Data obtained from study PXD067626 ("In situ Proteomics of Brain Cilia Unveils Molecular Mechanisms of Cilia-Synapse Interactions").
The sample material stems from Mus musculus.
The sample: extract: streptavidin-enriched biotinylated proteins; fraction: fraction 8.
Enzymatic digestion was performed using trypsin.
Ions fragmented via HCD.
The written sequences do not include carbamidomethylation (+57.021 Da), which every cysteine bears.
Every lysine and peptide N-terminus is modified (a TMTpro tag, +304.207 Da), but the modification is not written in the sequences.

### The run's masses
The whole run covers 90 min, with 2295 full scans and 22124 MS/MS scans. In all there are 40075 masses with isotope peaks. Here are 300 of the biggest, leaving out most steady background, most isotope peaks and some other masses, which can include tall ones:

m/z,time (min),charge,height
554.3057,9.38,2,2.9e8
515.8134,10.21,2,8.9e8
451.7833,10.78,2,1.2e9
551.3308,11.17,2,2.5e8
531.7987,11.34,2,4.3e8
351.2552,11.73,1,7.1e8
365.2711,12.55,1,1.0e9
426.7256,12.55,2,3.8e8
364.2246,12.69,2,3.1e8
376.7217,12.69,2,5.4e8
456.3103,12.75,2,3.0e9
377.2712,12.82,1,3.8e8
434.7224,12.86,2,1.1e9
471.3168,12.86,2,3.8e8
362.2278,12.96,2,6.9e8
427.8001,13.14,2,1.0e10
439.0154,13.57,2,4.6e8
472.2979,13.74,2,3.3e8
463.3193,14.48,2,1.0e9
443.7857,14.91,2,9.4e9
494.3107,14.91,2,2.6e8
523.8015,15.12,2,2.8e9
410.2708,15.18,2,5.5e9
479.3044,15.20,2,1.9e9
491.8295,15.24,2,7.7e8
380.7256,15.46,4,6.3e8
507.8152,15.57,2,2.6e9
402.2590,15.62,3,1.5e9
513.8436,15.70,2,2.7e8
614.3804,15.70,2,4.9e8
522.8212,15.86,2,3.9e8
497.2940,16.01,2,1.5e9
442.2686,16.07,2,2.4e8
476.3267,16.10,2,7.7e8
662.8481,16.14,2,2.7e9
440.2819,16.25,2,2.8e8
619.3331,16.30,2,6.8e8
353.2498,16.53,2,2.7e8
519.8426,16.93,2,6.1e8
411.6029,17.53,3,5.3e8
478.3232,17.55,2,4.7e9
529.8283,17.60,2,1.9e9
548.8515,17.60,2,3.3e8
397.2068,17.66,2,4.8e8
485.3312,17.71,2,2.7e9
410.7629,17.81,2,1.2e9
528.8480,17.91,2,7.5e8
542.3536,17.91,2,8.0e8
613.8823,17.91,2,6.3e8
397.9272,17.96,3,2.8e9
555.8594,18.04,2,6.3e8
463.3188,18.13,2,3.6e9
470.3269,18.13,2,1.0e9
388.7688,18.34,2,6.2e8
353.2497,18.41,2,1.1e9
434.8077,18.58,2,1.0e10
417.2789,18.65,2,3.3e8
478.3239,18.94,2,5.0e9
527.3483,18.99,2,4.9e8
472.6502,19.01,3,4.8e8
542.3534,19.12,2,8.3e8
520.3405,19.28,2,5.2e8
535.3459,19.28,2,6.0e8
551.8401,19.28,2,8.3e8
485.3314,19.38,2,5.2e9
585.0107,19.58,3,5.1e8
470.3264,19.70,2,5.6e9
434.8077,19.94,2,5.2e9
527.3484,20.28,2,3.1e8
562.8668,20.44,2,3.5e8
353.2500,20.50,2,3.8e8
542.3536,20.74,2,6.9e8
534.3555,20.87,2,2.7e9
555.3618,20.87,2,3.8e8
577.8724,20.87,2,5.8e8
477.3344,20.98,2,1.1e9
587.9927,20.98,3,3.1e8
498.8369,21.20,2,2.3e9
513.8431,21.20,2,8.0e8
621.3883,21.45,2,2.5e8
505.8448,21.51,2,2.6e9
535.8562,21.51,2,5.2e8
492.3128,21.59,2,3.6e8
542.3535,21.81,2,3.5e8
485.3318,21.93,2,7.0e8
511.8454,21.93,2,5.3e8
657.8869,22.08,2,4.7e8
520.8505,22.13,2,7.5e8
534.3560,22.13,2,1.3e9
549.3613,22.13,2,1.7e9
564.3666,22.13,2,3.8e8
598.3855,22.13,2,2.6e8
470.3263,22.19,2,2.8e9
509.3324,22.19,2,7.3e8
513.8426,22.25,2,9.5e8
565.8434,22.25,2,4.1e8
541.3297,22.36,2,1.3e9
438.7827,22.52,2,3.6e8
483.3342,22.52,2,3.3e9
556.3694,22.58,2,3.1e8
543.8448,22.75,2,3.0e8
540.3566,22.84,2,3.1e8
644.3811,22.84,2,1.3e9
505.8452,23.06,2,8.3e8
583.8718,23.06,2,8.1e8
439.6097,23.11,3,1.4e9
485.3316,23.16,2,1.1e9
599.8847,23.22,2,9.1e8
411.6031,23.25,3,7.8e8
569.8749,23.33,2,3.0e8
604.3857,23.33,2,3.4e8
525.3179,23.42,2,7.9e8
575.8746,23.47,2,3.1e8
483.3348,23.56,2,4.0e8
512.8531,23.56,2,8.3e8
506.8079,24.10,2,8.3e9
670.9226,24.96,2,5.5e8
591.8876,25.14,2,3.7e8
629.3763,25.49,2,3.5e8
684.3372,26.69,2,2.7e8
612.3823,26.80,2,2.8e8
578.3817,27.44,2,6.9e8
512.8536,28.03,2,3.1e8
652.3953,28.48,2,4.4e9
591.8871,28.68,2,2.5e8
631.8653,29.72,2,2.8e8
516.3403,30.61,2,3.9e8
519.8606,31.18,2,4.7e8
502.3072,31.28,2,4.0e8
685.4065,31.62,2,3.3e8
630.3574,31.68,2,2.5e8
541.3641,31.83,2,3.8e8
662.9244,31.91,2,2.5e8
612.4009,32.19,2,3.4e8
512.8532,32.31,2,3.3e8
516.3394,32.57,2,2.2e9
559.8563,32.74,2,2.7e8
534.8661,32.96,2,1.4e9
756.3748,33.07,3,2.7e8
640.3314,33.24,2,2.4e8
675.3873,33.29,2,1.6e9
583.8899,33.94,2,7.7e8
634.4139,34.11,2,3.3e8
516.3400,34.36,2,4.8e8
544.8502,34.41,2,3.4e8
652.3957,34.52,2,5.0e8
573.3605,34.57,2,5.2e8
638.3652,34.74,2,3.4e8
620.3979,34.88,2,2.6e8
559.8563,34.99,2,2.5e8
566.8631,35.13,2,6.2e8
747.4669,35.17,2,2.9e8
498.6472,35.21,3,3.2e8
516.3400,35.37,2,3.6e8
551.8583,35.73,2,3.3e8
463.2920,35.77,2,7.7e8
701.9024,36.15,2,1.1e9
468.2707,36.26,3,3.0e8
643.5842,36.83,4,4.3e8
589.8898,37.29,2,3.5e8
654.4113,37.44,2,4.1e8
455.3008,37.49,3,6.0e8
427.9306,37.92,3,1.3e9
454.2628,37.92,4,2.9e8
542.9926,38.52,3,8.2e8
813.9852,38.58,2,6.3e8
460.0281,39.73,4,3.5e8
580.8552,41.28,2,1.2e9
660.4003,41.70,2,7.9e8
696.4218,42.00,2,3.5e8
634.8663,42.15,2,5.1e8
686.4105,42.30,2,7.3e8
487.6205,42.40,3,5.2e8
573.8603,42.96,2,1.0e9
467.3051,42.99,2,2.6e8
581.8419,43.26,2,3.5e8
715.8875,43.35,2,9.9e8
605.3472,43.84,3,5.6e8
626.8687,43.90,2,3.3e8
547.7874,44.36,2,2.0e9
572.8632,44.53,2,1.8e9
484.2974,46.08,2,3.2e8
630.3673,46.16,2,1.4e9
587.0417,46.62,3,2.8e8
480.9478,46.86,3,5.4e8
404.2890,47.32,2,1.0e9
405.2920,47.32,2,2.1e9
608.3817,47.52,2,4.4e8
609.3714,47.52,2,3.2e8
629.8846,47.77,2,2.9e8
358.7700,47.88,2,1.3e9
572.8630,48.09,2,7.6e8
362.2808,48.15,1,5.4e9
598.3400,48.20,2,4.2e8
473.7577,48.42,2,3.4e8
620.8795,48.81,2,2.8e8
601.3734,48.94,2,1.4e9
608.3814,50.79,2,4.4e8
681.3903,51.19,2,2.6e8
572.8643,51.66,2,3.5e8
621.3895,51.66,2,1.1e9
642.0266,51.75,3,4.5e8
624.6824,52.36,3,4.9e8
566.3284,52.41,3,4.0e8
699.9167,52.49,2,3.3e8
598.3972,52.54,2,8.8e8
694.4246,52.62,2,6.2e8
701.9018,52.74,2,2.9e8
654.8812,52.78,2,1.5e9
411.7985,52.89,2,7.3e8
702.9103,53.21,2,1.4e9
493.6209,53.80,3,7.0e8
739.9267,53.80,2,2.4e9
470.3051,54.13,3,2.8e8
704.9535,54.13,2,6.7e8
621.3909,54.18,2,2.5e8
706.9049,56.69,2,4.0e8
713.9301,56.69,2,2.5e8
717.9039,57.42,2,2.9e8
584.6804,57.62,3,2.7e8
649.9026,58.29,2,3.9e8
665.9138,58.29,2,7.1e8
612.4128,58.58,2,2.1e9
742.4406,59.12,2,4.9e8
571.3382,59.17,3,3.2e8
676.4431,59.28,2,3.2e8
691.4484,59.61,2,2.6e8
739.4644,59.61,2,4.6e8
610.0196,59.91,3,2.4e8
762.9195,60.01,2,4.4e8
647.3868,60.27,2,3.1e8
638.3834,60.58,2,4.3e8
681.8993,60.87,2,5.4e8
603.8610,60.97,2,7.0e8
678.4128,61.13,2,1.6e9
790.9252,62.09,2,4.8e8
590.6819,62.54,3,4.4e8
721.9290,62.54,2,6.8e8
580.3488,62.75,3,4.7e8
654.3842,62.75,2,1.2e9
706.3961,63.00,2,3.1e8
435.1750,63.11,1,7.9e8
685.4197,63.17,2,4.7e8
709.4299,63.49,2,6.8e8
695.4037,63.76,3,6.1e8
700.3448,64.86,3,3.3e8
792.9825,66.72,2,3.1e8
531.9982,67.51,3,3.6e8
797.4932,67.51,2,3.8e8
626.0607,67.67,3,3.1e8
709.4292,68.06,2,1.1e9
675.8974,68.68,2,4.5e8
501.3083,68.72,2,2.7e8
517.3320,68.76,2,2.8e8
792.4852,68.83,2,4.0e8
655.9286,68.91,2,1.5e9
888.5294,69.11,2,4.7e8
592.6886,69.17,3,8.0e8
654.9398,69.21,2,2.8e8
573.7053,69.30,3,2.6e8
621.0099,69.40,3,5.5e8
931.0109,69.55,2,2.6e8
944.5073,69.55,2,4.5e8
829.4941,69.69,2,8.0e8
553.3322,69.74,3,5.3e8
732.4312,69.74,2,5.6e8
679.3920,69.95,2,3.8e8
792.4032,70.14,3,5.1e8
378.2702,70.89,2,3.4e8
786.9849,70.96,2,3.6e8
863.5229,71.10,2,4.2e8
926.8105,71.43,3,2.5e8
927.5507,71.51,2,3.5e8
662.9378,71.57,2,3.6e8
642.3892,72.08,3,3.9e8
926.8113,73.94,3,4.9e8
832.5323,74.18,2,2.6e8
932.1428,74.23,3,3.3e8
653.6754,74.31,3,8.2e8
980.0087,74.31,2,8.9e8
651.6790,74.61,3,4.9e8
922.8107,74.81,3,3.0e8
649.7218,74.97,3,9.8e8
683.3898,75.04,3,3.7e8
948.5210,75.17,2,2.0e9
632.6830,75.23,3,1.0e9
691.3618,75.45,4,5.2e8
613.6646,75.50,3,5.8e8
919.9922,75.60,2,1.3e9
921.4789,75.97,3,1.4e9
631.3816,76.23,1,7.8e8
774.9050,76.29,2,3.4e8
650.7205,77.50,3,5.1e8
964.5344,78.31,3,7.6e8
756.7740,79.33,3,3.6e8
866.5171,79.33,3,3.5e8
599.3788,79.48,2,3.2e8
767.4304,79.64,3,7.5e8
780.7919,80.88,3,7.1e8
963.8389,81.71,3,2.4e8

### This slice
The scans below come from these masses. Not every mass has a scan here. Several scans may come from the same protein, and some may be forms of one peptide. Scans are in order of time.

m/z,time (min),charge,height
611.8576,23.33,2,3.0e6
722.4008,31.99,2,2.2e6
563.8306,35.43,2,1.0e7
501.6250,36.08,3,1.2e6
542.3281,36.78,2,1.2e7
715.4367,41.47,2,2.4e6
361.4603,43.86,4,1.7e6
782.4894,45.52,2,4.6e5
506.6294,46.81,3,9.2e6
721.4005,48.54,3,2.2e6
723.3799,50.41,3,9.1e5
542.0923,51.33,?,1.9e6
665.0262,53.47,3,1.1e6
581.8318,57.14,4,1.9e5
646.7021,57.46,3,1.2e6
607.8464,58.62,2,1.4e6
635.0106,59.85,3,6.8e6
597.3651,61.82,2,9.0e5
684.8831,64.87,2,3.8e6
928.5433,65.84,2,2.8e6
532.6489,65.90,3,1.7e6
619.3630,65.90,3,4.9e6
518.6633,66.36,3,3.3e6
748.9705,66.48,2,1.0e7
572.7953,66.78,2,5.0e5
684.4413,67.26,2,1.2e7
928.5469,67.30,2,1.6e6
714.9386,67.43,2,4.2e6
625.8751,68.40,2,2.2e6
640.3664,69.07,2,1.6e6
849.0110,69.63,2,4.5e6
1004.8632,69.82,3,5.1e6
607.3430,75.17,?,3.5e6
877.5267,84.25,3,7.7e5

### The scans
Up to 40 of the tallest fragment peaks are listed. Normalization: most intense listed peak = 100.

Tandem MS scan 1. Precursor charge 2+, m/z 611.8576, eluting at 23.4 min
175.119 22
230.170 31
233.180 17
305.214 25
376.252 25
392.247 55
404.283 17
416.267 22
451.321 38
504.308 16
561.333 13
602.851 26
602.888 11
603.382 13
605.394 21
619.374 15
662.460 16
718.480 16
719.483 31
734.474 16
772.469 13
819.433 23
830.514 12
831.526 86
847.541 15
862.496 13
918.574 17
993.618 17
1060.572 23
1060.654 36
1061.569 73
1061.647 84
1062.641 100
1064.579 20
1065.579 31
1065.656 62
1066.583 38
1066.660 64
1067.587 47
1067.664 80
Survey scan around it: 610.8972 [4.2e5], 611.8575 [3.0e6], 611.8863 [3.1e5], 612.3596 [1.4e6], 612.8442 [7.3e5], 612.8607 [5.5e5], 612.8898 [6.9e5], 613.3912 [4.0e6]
Peak assignments:
175.119  y1 +R
561.333  y5
819.433  y8 +NGS
404.283  b1 +V
862.496  b6
602.851  prec-H2O^2+
305.214  intact tag
Interpretation: VNGSLSVSR
P(correct): 90%
From: Protein phosphatase 1E (Ppm1e, Q80TL0)

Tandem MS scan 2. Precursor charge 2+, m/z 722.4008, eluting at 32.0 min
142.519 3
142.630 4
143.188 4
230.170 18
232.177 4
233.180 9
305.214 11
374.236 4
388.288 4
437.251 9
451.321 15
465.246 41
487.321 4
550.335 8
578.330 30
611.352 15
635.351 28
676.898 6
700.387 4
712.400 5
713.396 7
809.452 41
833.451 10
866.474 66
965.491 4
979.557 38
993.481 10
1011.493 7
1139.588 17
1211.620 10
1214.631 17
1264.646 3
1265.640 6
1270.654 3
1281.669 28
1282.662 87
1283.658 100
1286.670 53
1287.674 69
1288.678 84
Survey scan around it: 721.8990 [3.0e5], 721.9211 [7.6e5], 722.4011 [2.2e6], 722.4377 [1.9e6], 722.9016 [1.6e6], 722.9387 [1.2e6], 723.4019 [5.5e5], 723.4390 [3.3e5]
Peak assignments:
451.321  y1 +K
611.352  y2 +C
712.400  y3 +T
809.452  y4 +P
866.474  y5 +G
979.557  y6 +L
465.246  b1 +C
578.330  b2 +L
635.351  b3 +G
833.451  b5 +PT
993.481  b6 +C
437.251  a1
550.335  a2
965.491  a6
713.396  prec-H2O^2+
305.214  intact tag
Interpretation: CLGPTCK
P(correct): 99%
From: Beta-adducin (Add2, Q9QYB8)

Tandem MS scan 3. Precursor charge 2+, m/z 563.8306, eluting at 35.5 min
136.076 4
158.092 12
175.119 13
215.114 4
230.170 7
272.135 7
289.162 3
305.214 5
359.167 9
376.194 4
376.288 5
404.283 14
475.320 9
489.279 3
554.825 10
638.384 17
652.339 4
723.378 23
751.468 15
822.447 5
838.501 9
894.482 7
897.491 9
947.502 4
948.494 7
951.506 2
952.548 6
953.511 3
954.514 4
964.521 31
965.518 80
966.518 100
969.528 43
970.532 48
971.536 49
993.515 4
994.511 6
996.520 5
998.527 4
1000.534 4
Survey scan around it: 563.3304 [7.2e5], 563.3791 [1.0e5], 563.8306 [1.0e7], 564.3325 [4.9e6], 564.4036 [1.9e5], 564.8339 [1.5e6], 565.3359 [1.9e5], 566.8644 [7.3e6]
Peak assignments:
175.119  y1 +R
289.162  y3 +GG
376.194  y4 +S
489.279  y5 +L
652.339  y6 +Y
723.378  y7 +A
404.283  b1 +V
475.320  b2 +A
638.384  b3 +Y
751.468  b4 +L
838.501  b5 +S
952.548  b7 +GG
158.092  y1-NH3
215.114  y2-NH3
272.135  y3-NH3
359.167  y4-NH3
376.288  a1
554.825  prec-H2O^2+
136.076  Y immonium
305.214  intact tag
Interpretation: VAYLSGGR
P(correct): 99%
From: Triple functional domain protein (Trio, Q0KL02)

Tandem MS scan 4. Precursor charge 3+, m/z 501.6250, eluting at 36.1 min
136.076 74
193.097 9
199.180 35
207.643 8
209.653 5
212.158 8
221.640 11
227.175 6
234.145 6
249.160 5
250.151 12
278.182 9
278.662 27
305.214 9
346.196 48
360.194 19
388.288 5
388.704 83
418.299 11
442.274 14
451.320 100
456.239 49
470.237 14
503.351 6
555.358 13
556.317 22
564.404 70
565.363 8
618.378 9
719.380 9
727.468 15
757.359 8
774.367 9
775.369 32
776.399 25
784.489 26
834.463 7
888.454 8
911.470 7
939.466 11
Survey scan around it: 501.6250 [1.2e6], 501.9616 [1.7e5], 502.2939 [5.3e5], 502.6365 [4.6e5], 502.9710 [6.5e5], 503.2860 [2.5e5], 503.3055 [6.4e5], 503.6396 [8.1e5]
Peak assignments:
451.320  y1 +K
564.404  y2 +L
727.468  y3 +Y
784.489  y4 +G
442.274  b1 +H
221.640  b1^2+
250.151  b2^2+ +G
556.317  b3 +G
278.662  b3^2+
719.380  b4 +Y
360.194  b4^2+
776.399  b5 +G
388.704  b5^2+
939.466  b6 +Y
470.237  b6^2+
911.470  a6
136.076  Y immonium
305.214  intact tag
Interpretation: HGGYGYLK
P(correct): 99%
From: Isobutyryl-CoA dehydrogenase, mitochondrial (Acad8, Q9D7B6)

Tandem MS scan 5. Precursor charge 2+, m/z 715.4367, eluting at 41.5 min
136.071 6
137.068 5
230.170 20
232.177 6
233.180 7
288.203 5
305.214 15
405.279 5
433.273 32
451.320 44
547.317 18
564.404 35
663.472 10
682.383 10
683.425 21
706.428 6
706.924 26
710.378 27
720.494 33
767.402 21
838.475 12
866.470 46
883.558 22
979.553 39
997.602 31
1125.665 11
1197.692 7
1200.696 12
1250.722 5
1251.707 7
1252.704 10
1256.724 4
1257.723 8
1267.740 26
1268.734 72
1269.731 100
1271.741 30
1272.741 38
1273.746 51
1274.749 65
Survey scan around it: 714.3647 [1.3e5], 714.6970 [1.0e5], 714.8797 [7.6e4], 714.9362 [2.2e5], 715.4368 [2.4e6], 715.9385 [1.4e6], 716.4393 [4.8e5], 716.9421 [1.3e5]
Peak assignments:
451.320  y1 +K
564.404  y2 +L
663.472  y3 +V
720.494  y4 +G
883.558  y5 +Y
997.602  y6 +N
433.273  b1 +Q
547.317  b2 +N
710.378  b3 +Y
767.402  b4 +G
866.470  b5 +V
979.553  b6 +L
405.279  a1
682.383  a3
838.475  a5
706.428  prec-H2O^2+
706.924  prec-NH3^2+
305.214  intact tag
Interpretation: QNYGVLK
P(correct): 99%
From: Peroxiredoxin-2 (Prdx2, Q61171)

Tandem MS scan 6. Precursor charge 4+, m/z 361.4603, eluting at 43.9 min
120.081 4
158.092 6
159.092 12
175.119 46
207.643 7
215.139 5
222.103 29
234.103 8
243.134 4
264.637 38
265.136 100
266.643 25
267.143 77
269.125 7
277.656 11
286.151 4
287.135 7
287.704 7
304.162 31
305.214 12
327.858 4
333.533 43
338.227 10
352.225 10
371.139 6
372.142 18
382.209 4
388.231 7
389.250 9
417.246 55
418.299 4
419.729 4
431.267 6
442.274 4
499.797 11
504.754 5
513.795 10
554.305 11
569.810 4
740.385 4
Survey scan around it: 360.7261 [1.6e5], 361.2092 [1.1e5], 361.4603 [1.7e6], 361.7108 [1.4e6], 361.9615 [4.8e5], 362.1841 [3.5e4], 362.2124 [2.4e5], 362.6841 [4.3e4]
Peak assignments:
175.119  y1 +R
304.162  y2 +E
417.246  y3 +L
554.305  y4 +H
277.656  y4^2+
740.385  y5 +W
418.299  b1 +L
287.704  b2^2+ +R
352.225  b3^2+ +E
513.795  b5^2+ +WH
158.092  y1-NH3
286.151  y2-H2O
287.135  y2-NH3
504.754  y7-NH3^2+
159.092  W immonium
305.214  intact tag
Interpretation: LREWHLER
P(correct): 99%
From: Small ribosomal subunit protein mS27 (Mrps27, Q8BK72)

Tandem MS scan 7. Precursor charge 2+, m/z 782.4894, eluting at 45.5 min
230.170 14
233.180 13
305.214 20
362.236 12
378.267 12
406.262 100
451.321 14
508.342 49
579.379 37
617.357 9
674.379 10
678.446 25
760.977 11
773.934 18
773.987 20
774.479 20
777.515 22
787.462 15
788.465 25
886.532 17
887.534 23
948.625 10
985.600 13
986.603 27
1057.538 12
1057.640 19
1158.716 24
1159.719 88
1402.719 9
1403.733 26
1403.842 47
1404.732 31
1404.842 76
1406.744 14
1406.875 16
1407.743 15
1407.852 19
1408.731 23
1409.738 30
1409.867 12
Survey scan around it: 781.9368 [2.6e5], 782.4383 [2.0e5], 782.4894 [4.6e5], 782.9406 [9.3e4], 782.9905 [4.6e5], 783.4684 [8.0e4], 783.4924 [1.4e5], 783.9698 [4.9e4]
Peak assignments:
451.321  y1 +K
508.342  y2 +G
579.379  y3 +A
678.446  y4 +V
777.515  y5 +V
1158.716  y9
406.262  b1 +T
617.357  b3 +PN
674.379  b4 +G
787.462  b5 +I
886.532  b6 +V
985.600  b7 +V
378.267  a1
305.214  intact tag
Interpretation: TPNGIVVAGK
P(correct): 99%
From: Phosphorylase b kinase regulatory subunit beta (Phkb, Q7TSH2)

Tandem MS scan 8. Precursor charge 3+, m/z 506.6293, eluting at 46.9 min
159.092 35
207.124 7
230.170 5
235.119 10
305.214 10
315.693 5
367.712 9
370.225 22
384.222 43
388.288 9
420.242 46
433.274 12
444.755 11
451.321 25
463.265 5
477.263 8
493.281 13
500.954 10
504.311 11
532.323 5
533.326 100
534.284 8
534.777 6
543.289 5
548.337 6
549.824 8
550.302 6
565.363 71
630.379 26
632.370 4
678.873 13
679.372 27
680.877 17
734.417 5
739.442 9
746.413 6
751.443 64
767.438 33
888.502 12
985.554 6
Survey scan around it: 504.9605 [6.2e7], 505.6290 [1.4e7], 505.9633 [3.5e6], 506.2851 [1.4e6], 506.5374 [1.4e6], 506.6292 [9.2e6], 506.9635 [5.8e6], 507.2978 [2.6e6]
Peak assignments:
451.321  y1 +K
565.363  y2 +N
751.443  y3 +W
888.502  y4 +H
444.755  y4^2+
985.554  y5 +P
493.281  y5^2+
549.824  y6^2+ +L
420.242  b1 +D
533.326  b2 +L
630.379  b3 +P
767.438  b4 +H
384.222  b4^2+
477.263  b5^2+ +W
534.284  b6^2+ +N
548.337  y2-NH3
734.417  y3-NH3
367.712  y3-NH3^2+
739.442  a4
500.954  prec-NH3^3+
207.124  int PH-CO
235.119  int PH
159.092  W immonium
305.214  intact tag
Interpretation: DLPHWNK
P(correct): 99%
From: Ribonucleoside-diphosphate reductase subunit M2 B (Rrm2b, Q6PEE3)

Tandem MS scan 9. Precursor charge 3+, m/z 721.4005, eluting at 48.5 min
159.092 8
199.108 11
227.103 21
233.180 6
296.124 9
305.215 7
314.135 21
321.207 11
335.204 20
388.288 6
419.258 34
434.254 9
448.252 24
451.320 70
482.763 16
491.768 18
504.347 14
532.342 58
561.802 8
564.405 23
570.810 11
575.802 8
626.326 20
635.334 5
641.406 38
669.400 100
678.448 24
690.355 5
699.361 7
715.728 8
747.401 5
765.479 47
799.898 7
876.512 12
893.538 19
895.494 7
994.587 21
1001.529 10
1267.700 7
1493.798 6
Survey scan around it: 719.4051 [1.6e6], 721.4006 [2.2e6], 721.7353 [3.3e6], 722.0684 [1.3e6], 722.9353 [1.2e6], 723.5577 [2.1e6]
Peak assignments:
451.320  y1 +K
564.405  y2 +I
678.448  y3 +N
765.479  y4 +S
893.538  y5 +Q
994.587  y6 +T
1267.700  y8 +SW
1493.798  y10 +PE
747.401  y10^2+
419.258  b1 +N
532.342  b2 +L
669.400  b3 +H
335.204  b3^2+
895.494  b5 +PE
448.252  b5^2+
491.768  b6^2+ +S
635.334  b8^2+ +WT
699.361  b9^2+ +Q
799.898  b11^2+ +SN
876.512  y5-NH3
482.763  b6-H2O^2+
575.802  b7-H2O^2+
626.326  b8-H2O^2+
690.355  b9-H2O^2+
504.347  a2
641.406  a3
715.728  prec-NH3^3+
199.108  int PE-CO
227.103  int PE
296.124  int PES-H2O
314.135  int PES
159.092  W immonium
305.215  intact tag
Interpretation: NLHPESWTQSNIK
P(correct): 99%
From: Probable leucine--tRNA ligase, mitochondrial (Lars2, Q8VDC0)

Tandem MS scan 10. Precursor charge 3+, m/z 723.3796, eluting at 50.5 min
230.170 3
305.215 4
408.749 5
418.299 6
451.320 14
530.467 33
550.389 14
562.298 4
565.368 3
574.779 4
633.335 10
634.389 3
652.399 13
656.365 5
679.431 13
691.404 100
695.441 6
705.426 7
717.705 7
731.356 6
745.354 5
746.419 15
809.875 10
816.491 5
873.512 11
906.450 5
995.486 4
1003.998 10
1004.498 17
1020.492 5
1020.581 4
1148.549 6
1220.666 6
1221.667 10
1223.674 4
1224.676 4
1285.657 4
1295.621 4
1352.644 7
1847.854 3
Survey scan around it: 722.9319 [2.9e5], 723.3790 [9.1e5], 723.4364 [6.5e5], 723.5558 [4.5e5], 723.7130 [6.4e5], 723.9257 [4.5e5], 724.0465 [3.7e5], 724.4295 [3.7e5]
Peak assignments:
451.320  y1 +K
550.389  y2 +V
679.431  y3 +E
816.491  y4 +H
408.749  y4^2+
873.512  y5 +G
1020.581  y6 +F
562.298  b2 +PC
633.335  b3 +A
746.419  b4 +L
906.450  b5 +C
1020.492  b6 +N
1148.549  b7 +Q
1295.621  b8 +F
1352.644  b9 +G
745.354  b10^2+ +H
809.875  b11^2+ +E
717.705  prec-NH3^3+
305.215  intact tag
Interpretation: PCALCNQFGHEVK
P(correct): 99%
From: 5'-3' exoribonuclease 2 (Xrn2, Q9DBR1)

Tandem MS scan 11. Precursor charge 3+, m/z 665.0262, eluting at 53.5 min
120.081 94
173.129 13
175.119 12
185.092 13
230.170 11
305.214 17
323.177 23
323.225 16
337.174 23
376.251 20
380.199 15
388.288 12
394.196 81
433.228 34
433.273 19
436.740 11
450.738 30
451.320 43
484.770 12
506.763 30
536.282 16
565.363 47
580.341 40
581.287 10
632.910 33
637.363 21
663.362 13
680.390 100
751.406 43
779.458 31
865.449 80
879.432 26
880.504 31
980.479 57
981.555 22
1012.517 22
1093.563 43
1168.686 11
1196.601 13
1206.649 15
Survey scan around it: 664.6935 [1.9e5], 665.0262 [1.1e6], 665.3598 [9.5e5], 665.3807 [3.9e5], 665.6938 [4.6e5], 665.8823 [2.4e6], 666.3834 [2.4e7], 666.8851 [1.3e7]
Peak assignments:
451.320  y1 +K
565.363  y2 +N
680.390  y3 +D
779.458  y4 +V
880.504  y5 +T
981.555  y6 +T
376.251  b1 +A
433.273  b2 +G
580.341  b3 +F
637.363  b4 +G
751.406  b5 +N
865.449  b6 +N
1012.517  b7 +F
663.362  y3-NH3
1196.601  b9-H2O
120.081  F immonium
305.214  intact tag
Interpretation: AGFGNNFTTVDNK
P(correct): 99%
From: Protein unc-80 homolog (Unc80, Q8BLN6)

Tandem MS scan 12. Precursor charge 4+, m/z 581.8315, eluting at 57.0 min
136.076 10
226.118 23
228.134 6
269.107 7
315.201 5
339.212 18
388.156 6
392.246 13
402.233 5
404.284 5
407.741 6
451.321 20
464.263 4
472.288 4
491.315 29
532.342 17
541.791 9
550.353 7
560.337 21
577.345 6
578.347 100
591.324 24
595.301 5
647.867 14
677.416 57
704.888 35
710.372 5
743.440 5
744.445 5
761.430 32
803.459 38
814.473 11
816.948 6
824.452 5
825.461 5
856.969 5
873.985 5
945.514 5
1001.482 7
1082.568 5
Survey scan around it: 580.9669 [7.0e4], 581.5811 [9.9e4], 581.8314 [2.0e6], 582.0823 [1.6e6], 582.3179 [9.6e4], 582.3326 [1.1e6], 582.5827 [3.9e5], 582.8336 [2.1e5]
Peak assignments:
451.321  y1 +K
677.416  y3 +PE
339.212  y3^2+
814.473  y4 +H
407.741  y4^2+
945.514  y5 +M
1082.568  y6 +H
541.791  y6^2+
591.324  y7^2+ +V
647.867  y8^2+ +L
704.888  y9^2+ +N
761.430  y10^2+ +L
825.461  y11^2+ +Q
873.985  y12^2+ +P
392.246  b1 +S
491.315  b2 +V
578.347  b3 +S
803.459  b5 +PQ
824.452  b12^2+
816.948  y11-NH3^2+
560.337  b3-H2O
550.353  a3
226.118  int PQ
228.134  int LN
269.107  int HM
464.263  int NLVH
Interpretation: SVSPQLNLVHMHPEK
P(correct): 99%
From: Protein unc-80 homolog (Unc80, Q8BLN6)

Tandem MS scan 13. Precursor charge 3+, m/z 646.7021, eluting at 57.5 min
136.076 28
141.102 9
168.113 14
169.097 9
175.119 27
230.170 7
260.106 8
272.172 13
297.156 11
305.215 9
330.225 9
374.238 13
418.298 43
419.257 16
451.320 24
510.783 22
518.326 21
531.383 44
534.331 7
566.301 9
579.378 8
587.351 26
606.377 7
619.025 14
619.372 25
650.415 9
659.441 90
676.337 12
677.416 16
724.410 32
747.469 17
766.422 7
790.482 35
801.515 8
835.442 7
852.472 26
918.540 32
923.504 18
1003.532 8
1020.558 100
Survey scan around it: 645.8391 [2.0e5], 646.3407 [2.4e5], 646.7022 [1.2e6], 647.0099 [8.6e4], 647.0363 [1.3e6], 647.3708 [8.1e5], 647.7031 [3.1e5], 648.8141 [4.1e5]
Peak assignments:
175.119  y1 +R
587.351  y5
724.410  y6 +H
852.472  y7 +Q
923.504  y8 +A
1020.558  y9 +P
510.783  y9^2+
418.298  b1 +L
531.383  b2 +L
659.441  b3 +Q
790.482  b4 +M
918.540  b5 +Q
835.442  y7-NH3
1003.532  y9-NH3
566.301  y10-NH3^2+
141.102  int PA-CO
169.097  int PA
260.106  int QM
297.156  int QPA
305.215  intact tag
Interpretation: LLQMQPAQHGEIIR
P(correct): 99%
From: AP-3 complex subunit beta-1 (Ap3b1, Q9Z1T1)

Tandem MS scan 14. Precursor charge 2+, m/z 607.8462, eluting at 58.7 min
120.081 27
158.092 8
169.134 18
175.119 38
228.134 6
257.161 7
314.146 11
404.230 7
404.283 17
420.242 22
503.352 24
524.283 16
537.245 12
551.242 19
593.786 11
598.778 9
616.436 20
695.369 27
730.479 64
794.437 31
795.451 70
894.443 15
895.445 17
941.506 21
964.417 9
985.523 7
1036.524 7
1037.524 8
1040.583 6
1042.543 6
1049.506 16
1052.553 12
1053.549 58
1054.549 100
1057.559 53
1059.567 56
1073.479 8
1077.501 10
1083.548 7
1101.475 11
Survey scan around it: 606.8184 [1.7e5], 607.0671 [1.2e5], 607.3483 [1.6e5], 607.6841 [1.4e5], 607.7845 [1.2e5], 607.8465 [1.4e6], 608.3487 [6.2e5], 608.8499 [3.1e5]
Peak assignments:
175.119  y1 +R
795.451  y6
420.242  b1 +D
695.369  b3 +FQ
794.437  b4 +V
941.506  b5 +F
1040.583  b6 +V
158.092  y1-NH3
257.161  y2-NH3
404.230  y3-NH3
120.081  F immonium
Interpretation: DFQVFVR
P(correct): 98%
From: Monoglyceride lipase (Mgll, O35678)

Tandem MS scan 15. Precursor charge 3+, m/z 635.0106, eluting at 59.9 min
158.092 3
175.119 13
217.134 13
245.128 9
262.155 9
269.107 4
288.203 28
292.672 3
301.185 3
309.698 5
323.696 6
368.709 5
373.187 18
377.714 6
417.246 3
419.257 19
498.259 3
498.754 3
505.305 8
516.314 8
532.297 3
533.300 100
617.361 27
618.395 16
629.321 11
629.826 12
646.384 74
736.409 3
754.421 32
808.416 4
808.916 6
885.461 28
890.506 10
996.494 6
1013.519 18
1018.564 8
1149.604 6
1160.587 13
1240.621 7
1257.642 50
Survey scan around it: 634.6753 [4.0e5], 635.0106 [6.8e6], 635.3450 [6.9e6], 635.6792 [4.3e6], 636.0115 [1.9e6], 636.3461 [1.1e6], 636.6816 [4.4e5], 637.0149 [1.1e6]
Peak assignments:
175.119  y1 +R
288.203  y2 +L
417.246  y3 +E
516.314  y4 +V
617.361  y5 +T
754.421  y6 +H
377.714  y6^2+
885.461  y7 +M
1013.519  y8 +Q
1160.587  y9 +F
1257.642  y10 +P
629.321  y10^2+
419.257  b1 +N
533.300  b2 +N
646.384  b3 +I
890.506  b5 +PF
1018.564  b6 +Q
1149.604  b7 +M
808.416  b11^2+
158.092  y1-NH3
736.409  y6-H2O
368.709  y6-H2O^2+
996.494  y8-NH3
498.259  y8-H2O^2+
498.754  y8-NH3^2+
1240.621  y10-NH3
505.305  a2
618.395  a3
217.134  int PF-CO
245.128  int PF
269.107  int MH
373.187  int PFQ
629.826  y10^2+ isotope
808.916  b11^2+ isotope
Interpretation: NNIPFQMHTVELR
P(correct): 99%
From: Glutathione S-transferase theta-1 (Gstt1, Q64471)

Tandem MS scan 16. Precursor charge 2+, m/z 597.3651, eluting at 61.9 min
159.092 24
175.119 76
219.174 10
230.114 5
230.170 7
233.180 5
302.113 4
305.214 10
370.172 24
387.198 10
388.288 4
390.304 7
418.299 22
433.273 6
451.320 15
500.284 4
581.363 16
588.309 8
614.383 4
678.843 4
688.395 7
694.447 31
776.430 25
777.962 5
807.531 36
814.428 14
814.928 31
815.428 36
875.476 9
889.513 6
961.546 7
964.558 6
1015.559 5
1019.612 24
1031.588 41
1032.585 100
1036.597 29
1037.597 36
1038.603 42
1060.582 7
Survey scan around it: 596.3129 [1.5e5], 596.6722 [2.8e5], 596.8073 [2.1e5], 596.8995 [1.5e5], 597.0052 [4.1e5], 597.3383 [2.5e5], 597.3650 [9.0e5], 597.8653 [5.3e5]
Peak assignments:
175.119  y1 +R
387.198  y3 +PD
500.284  y4 +L
776.430  y6 +YL
418.299  b1 +I
581.363  b2 +Y
694.447  b3 +L
807.531  b4 +L
1019.612  b6 +PD
370.172  y3-NH3
390.304  a1
305.214  intact tag
Interpretation: IYLLPDR
P(correct): 95%
From: Synaptotagmin-3 (Syt3, O35681) (or a close relative)

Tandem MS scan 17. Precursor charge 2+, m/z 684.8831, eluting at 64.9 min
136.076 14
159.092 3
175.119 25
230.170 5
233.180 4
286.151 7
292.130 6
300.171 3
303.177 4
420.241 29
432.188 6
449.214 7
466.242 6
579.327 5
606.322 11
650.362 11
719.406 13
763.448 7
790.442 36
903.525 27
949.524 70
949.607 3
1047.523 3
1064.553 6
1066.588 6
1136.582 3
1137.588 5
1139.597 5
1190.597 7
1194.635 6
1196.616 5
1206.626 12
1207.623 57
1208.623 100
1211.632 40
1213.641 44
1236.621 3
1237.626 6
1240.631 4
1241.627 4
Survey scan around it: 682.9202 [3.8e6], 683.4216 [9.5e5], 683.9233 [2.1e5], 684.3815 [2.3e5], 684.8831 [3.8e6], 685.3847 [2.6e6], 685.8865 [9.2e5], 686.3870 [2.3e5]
Peak assignments:
175.119  y1 +R
303.177  y2 +Q
466.242  y3 +Y
579.327  y4 +I
650.362  y5 +A
763.448  y6 +I
949.524  y7 +W
420.241  b1 +D
606.322  b2 +W
719.406  b3 +I
790.442  b4 +A
903.525  b5 +I
1066.588  b6 +Y
286.151  y2-NH3
449.214  y3-NH3
292.130  int YQ
300.171  int WI
136.076  Y immonium
159.092  W immonium
Interpretation: DWIAIYQR
P(correct): 99%
From: cAMP-dependent protein kinase catalytic subunit beta (Prkacb, P68181) (or a close relative)

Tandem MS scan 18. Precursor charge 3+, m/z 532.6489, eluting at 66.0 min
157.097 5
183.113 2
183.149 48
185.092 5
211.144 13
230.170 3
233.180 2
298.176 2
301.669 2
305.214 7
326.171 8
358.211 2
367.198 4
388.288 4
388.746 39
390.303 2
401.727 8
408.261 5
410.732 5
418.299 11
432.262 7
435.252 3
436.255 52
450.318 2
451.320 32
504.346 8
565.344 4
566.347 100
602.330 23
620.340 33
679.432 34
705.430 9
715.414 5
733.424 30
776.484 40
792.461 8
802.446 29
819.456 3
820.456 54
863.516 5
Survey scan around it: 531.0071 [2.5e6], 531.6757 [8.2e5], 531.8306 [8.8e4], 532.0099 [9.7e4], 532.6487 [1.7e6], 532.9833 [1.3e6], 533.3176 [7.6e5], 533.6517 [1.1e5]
Peak assignments:
451.320  y1 +K
566.347  y2 +D
679.432  y3 +I
776.484  y4 +P
388.746  y4^2+
863.516  y5 +S
432.262  y5^2+
436.255  b1 +M
620.340  b3 +PS
733.424  b4 +L
820.456  b5 +S
602.330  b3-H2O
715.414  b4-H2O
802.446  b5-H2O
408.261  a1
705.430  a4
792.461  a5
157.097  int PS-CO
183.149  int PI-CO
185.092  int PS
211.144  int PI
298.176  int PSL
326.171  int PID
305.214  intact tag
Interpretation: MPSLSPIDK
P(correct): 99%
From: Unconventional myosin-Ib (Myo1b, P46735)

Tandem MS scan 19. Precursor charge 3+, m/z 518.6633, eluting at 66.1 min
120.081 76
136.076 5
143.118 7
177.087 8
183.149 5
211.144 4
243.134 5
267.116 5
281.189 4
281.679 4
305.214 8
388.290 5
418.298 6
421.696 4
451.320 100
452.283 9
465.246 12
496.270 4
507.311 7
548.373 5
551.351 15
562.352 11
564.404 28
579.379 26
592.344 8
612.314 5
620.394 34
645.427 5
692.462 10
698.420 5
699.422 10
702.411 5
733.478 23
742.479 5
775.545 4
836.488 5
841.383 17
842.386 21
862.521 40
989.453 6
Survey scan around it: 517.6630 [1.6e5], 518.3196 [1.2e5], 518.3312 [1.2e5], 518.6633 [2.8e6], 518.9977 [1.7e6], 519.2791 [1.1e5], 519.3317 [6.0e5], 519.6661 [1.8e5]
Peak assignments:
451.320  y1 +K
579.379  y2 +Q
692.462  y3 +L
507.311  b2 +TT
620.394  b3 +L
733.478  b4 +L
862.521  b5 +E
562.352  y2-NH3
281.679  y2-NH3^2+
243.134  int LE
305.214  intact tag
Interpretation: TTLLELQK
P(correct): 99%
From: Ubiquitin carboxyl-terminal hydrolase 34 (Usp34, Q6ZQ93)

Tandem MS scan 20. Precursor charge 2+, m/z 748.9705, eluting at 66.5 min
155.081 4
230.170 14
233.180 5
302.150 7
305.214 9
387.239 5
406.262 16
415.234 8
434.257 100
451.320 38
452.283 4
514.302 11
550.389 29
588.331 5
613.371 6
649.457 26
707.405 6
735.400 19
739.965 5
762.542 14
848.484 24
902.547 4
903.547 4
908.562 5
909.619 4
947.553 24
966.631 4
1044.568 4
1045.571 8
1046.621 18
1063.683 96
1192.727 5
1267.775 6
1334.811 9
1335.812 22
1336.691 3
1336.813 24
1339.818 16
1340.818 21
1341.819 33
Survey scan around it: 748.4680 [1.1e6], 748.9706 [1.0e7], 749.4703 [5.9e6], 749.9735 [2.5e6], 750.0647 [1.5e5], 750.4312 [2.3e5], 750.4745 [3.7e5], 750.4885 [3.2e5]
Peak assignments:
451.320  y1 +K
550.389  y2 +V
649.457  y3 +V
762.542  y4 +I
909.619  y5 +F
966.631  y6 +G
1063.683  y7 +P
434.257  b1 +E
588.331  b3 +PG
735.400  b4 +F
848.484  b5 +I
947.553  b6 +V
1046.621  b7 +V
406.262  a1
707.405  a4
739.965  prec-H2O^2+
155.081  int PG
302.150  int PGF
415.234  int PGFI
514.302  int PGFIV
613.371  int PGFIVV
305.214  intact tag
Interpretation: EPGFIVVK
P(correct): 99%
From: Oxidation resistance protein 1 (Oxr1, Q4KMM3)

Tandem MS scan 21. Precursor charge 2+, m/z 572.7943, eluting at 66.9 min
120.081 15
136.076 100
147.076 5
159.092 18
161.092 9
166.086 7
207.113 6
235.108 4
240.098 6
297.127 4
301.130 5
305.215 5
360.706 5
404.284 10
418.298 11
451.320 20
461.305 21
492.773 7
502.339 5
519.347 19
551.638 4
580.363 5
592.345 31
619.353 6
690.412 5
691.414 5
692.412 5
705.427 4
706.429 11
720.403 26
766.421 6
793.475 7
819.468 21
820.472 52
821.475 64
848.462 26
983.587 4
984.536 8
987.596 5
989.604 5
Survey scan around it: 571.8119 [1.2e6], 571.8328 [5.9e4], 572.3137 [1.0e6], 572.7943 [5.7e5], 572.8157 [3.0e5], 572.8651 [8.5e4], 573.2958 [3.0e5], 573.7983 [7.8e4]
Peak assignments:
166.086  y1 +F
297.127  y2 +M
404.284  b1 +V
461.305  b2 +G
592.345  b3 +M
720.403  b4 +Q
848.462  b5 +Q
692.412  a4
820.472  a5
120.081  F immonium
305.215  intact tag
Interpretation: VGMQQMF
P(correct): 99%
From: Lysophosphatidic acid phosphatase type 6 (Acp6, Q8BP40)

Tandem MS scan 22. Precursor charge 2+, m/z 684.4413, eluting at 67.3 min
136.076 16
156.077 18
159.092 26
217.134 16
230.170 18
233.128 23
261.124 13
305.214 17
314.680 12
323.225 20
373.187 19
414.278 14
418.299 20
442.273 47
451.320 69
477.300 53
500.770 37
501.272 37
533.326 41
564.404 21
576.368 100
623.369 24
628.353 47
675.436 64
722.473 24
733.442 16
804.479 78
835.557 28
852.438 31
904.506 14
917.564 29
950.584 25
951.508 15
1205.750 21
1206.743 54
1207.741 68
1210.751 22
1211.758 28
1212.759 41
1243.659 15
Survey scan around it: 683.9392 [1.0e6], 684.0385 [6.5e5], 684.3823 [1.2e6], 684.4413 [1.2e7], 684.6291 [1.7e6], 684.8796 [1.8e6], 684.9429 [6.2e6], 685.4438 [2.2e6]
Peak assignments:
451.320  y1 +K
564.404  y2 +I
722.473  y4 +SA
835.557  y5 +I
950.584  y6 +D
418.299  b1 +L
533.326  b2 +D
733.442  b4 +IS
804.479  b5 +A
917.564  b6 +I
675.436  prec-H2O^2+
305.214  intact tag
Interpretation: LDISAIK
P(correct): 90%
From: Inactive phospholipase C-like protein 1 (Plcl1, Q3USB7) (or a close relative)

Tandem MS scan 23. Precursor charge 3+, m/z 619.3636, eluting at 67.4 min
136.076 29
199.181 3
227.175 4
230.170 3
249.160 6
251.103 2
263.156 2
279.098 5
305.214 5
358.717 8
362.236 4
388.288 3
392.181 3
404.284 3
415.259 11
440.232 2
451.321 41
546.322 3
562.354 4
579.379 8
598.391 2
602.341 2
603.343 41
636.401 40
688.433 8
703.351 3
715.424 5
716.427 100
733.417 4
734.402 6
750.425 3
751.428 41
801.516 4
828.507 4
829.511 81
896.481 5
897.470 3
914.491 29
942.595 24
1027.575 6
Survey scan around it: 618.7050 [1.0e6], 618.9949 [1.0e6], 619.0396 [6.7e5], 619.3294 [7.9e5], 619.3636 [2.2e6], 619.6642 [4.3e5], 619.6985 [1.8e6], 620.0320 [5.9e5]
Peak assignments:
451.321  y1 +K
579.379  y2 +Q
636.401  y3 +G
751.428  y4 +N(deam)
914.491  y5 +Y
1027.575  y6 +L
362.236  b1 +G
546.322  b3 +PS
603.343  b4 +G
716.427  b5 +L
829.511  b6 +L
942.595  b7 +L
562.354  y2-NH3
733.417  y4-H2O
734.402  y4-NH3
897.470  y5-NH3
688.433  a5
801.516  a6
199.181  int LL-CO
227.175  int LL
251.103  int YN(deam)-CO
279.098  int YN(deam)
392.181  int LYN(deam)
136.076  Y immonium
305.214  intact tag
Interpretation: GPSGLLLYN(deam)GQK
P(correct): 99%
From: Agrin (Agrn, A2ASQ1)

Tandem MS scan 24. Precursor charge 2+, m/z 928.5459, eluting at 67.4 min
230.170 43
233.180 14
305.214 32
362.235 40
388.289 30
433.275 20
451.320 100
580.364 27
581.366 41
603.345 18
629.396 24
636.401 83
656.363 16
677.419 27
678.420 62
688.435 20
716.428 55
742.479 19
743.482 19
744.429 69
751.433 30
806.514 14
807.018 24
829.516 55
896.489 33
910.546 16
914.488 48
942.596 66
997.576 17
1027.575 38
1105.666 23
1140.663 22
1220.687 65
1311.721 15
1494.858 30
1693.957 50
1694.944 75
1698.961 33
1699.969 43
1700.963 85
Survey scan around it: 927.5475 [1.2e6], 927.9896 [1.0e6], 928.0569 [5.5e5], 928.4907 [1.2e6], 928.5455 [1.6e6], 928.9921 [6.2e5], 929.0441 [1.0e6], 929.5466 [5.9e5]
Same neutral mass as scan 23, in a different charge state and at about the same time. Shared peaks include scan 23's b5, b6, b7, y1, y3, y4, y5 and y6.
Peak assignments:
451.320  y1 +K
636.401  y3 +GQ
751.433  y4 +N(deam)
914.488  y5 +Y
1027.575  y6 +L
1140.663  y7 +L
1494.858  y11
362.235  b1 +G
603.345  b4 +PSG
716.428  b5 +L
829.516  b6 +L
942.596  b7 +L
1105.666  b8 +Y
1220.687  b9 +N(deam)
688.435  a5
581.366  int PSGLLL
305.214  intact tag
Interpretation: GPSGLLLYN(deam)GQK
P(correct): 99%
From: Agrin (Agrn, A2ASQ1)

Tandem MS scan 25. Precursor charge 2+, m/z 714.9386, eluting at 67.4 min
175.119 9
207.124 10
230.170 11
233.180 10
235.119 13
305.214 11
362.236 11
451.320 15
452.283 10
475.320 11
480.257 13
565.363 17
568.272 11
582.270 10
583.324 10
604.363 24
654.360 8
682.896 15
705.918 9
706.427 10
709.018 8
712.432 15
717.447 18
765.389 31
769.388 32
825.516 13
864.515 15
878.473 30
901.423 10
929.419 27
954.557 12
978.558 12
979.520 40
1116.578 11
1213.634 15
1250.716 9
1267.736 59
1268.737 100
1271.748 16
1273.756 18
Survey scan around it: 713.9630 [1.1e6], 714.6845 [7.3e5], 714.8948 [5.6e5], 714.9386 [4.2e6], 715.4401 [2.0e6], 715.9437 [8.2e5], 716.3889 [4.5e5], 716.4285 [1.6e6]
Peak assignments:
451.320  y1 +K
565.363  y2 +N
712.432  y3 +F
825.516  y4 +L
954.557  y5 +E
475.320  b2 +IG
604.363  b3 +E
717.447  b4 +L
864.515  b5 +F
978.558  b6 +N
706.427  prec-NH3^2+
305.214  intact tag
Interpretation: IGELFNK
P(correct): 90%
Could also be: GIELFNK [5%]
Two adjacent residues could be the other way round.
From: DNA-dependent protein kinase catalytic subunit (Prkdc, P97313)

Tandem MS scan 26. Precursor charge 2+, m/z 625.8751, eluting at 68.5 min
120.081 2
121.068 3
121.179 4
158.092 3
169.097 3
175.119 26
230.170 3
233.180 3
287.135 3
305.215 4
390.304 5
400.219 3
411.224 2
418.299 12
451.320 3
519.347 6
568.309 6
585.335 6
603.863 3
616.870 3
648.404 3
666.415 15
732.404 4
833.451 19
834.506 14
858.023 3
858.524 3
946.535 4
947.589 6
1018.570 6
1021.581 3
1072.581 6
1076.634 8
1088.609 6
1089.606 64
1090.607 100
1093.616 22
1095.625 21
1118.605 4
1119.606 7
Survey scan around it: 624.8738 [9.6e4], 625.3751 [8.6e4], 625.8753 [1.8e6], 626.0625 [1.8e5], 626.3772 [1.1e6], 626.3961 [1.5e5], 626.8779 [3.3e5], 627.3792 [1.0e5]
Peak assignments:
175.119  y1 +R
585.335  y5
732.404  y6 +F
833.451  y7 +T
418.299  b1 +I
519.347  b2 +T
666.415  b3 +F
834.506  b5 +PA
947.589  b6 +L
1076.634  b7 +E
158.092  y1-NH3
287.135  y2-NH3
400.219  y3-NH3
568.309  y5-NH3
648.404  b3-H2O
390.304  a1
616.870  prec-H2O^2+
411.224  int PALE
120.081  F immonium
305.215  intact tag
Interpretation: ITFPALER
P(correct): 99%
From: Ectopic P granules protein 5 homolog (Epg5, Q80TA9)

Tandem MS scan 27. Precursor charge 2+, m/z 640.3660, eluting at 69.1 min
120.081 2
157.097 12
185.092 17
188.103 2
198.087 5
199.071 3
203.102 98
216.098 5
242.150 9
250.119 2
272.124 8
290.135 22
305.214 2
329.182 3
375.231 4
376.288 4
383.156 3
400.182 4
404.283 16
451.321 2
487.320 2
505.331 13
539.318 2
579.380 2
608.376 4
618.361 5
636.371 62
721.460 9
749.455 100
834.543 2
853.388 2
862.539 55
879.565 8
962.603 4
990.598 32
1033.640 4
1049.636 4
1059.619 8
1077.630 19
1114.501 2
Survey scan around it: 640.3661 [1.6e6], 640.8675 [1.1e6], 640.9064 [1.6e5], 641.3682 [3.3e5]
Peak assignments:
203.102  y2 +PS
290.135  y3 +S
404.283  b1 +V
505.331  b2 +T
636.371  b3 +M
749.455  b4 +I
862.539  b5 +L
990.598  b6 +Q
1077.630  b7 +S
185.092  y2-H2O
272.124  y3-H2O
400.182  y4-H2O
487.320  b2-H2O
618.361  b3-H2O
1059.619  b7-H2O
376.288  a1
608.376  a3
721.460  a4
834.543  a5
962.603  a6
1049.636  a7
188.103  int QS-CO
198.087  int QS-H2O
216.098  int QS
242.150  int LQ
329.182  int LQS
305.214  intact tag
Interpretation: VTMILQSPS
P(correct): 99%
From: Beta-adducin (Add2, Q9QYB8)

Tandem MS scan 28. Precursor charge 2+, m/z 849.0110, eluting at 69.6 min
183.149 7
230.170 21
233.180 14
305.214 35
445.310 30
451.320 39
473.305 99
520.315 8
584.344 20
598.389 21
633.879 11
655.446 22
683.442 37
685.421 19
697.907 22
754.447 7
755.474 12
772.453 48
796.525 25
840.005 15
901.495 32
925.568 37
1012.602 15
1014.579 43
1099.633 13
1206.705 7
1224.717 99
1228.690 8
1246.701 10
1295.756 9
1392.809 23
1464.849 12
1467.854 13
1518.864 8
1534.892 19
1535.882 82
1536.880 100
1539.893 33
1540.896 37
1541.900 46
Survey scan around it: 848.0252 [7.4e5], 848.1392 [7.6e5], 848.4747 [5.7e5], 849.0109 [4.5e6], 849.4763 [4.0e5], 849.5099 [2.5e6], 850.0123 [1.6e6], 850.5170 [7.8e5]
Peak assignments:
451.320  y1 +K
598.389  y2 +F
685.421  y3 +S
772.453  y4 +S
901.495  y5 +E
1014.579  y6 +L
1224.717  y8 +PI
1295.756  y9 +A
473.305  b2 +PA
683.442  b4 +PI
796.525  b5 +L
925.568  b6 +E
1012.602  b7 +S
1099.633  b8 +S
1246.701  b9 +F
754.447  y4-H2O
1206.705  y8-H2O
1228.690  b9-H2O
445.310  a2
655.446  a4
840.005  prec-H2O^2+
305.214  intact tag
Interpretation: PAPILESSFK
P(correct): 99%
From: AP-3 complex subunit beta-2 (Ap3b2, Q9JME5)

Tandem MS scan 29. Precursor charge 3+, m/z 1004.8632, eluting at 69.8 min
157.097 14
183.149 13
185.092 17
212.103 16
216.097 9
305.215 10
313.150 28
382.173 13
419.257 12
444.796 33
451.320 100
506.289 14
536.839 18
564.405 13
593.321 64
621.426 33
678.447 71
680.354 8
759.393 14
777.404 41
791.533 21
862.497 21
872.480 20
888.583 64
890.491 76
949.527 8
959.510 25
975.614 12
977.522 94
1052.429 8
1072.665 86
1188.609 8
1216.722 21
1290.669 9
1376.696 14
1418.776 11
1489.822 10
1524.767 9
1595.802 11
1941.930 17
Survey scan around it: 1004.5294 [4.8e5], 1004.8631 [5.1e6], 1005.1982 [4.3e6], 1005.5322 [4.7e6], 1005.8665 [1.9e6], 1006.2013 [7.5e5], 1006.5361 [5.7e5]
Peak assignments:
451.320  y1 +K
564.405  y2 +I
621.426  y3 +G
678.447  y4 +G
791.533  y5 +L
888.583  y6 +P
444.796  y6^2+
975.614  y7 +S
1072.665  y8 +P
536.839  y8^2+
1216.722  y10 +GS
1418.776  y12 +SD
1489.822  y13 +A
419.257  b1 +N
506.289  b2 +S
593.321  b3 +S
777.404  b5 +PS
890.491  b6 +I
977.522  b7 +S
1188.609  b9 +PN
1376.696  b11 +TS
759.393  b5-H2O
872.480  b6-H2O
959.510  b7-H2O
862.497  a6
949.527  a7
157.097  int SP-CO
185.092  int SP
212.103  int PN
216.097  int NT
313.150  int PNT
305.215  intact tag
Interpretation: NSSPSISPNTSFASDGSPSPLGGIK
P(correct): 99%
From: 5'-3' exoribonuclease 2 (Xrn2, Q9DBR1)

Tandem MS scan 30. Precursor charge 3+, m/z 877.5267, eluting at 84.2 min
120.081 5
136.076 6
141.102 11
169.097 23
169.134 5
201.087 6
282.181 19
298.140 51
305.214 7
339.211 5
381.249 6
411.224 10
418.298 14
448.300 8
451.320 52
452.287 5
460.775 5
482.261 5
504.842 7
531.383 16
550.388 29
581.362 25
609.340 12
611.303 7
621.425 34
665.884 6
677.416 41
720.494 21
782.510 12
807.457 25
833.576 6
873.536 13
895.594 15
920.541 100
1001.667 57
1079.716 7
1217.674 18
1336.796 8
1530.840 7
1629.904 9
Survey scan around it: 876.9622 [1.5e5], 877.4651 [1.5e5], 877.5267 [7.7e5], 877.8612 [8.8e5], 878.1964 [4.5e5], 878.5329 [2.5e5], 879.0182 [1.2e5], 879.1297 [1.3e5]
Peak assignments:
451.320  y1 +K
550.388  y2 +V
621.425  y3 +A
720.494  y4 +V
833.576  y5 +L
1001.667  y7 +PA
418.298  b1 +L
581.362  b2 +Y
807.457  b4 +PE
920.541  b5 +L
1217.674  b8 +PAE
1530.840  b11 +IAE
1629.904  b12 +V
141.102  int PA-CO
169.097  int PA
201.087  int AE
282.181  int LPA
298.140  int PAE
381.249  int VPAL
411.224  int ELPA
452.287  int PALVA
482.261  int PAEIA
611.303  int PAEIAE
136.076  Y immonium
305.214  intact tag
Interpretation: LYPELPAEIAEVPALVAVK
P(correct): 99%
From: Ectopic P granules protein 5 homolog (Epg5, Q80TA9)

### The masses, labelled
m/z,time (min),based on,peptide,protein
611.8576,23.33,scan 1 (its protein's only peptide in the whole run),VNGSLSVSR,Ppm1e (rests on one peptide)
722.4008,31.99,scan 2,CLGPTCK,Add2
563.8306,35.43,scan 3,VAYLSGGR,Trio
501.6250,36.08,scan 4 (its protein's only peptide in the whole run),HGGYGYLK,Acad8 (rests on one peptide)
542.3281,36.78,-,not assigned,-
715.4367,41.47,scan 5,QNYGVLK,Prdx2
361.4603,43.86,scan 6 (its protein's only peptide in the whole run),LREWHLER,Mrps27 (rests on one peptide)
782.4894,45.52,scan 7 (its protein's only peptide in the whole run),TPNGIVVAGK,Phkb (rests on one peptide)
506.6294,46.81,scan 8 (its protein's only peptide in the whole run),DLPHWNK,Rrm2b (rests on one peptide)
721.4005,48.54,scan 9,NLHPESWTQSNIK,Lars2
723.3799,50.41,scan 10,PCALCNQFGHEVK,Xrn2
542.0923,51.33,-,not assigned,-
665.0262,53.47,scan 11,AGFGNNFTTVDNK,Unc80
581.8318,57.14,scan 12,SVSPQLNLVHMHPEK,Unc80
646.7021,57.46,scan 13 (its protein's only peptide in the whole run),LLQMQPAQHGEIIR,Ap3b1 (rests on one peptide)
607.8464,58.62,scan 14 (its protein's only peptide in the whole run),DFQVFVR,Mgll (rests on one peptide)
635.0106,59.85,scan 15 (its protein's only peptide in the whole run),NNIPFQMHTVELR,Gstt1 (rests on one peptide)
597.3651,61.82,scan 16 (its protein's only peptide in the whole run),IYLLPDR,Syt3 (or a close relative) (rests on one peptide)
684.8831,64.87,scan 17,DWIAIYQR,Prkacb (or a close relative)
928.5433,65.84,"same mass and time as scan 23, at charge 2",GPSGLLLYN(deam)GQK,Agrn
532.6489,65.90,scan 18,MPSLSPIDK,Myo1b
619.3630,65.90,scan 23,GPSGLLLYN(deam)GQK,Agrn
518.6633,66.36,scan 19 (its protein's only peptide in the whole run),TTLLELQK,Usp34 (rests on one peptide)
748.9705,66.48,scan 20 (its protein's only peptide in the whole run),EPGFIVVK,Oxr1 (rests on one peptide)
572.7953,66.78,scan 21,VGMQQMF,Acp6
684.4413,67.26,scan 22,LDISAIK,Plcl1 (or a close relative)
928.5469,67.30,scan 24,GPSGLLLYN(deam)GQK,Agrn
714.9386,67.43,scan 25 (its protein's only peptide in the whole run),IGELFNK,Prkdc (rests on one peptide)
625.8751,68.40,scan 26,ITFPALER,Epg5
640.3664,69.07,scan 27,VTMILQSPS,Add2
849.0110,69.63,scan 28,PAPILESSFK,Ap3b2
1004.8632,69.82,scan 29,NSSPSISPNTSFASDGSPSPLGGIK,Xrn2
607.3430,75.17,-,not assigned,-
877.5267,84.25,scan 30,LYPELPAEIAEVPALVAVK,Epg5

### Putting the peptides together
- Scans 2 and 27: 2 peptides of Beta-adducin (Add2, Q9QYB8). These scans cover residues 54-62 and 277-283 of its 725 residues.
- Scans 10 and 29: 2 peptides of 5'-3' exoribonuclease 2 (Xrn2, Q9DBR1). These scans cover residues 262-274 and 469-493 of its 951 residues.
- Scans 11 and 12: 2 peptides of Protein unc-80 homolog (Unc80, Q8BLN6). These scans cover residues 881-893 and 2135-2149 of its 3326 residues.
- Scans 26 and 30: 2 peptides of Ectopic P granules protein 5 homolog (Epg5, Q80TA9). These scans cover residues 211-229 and 2226-2233 of its 2572 residues.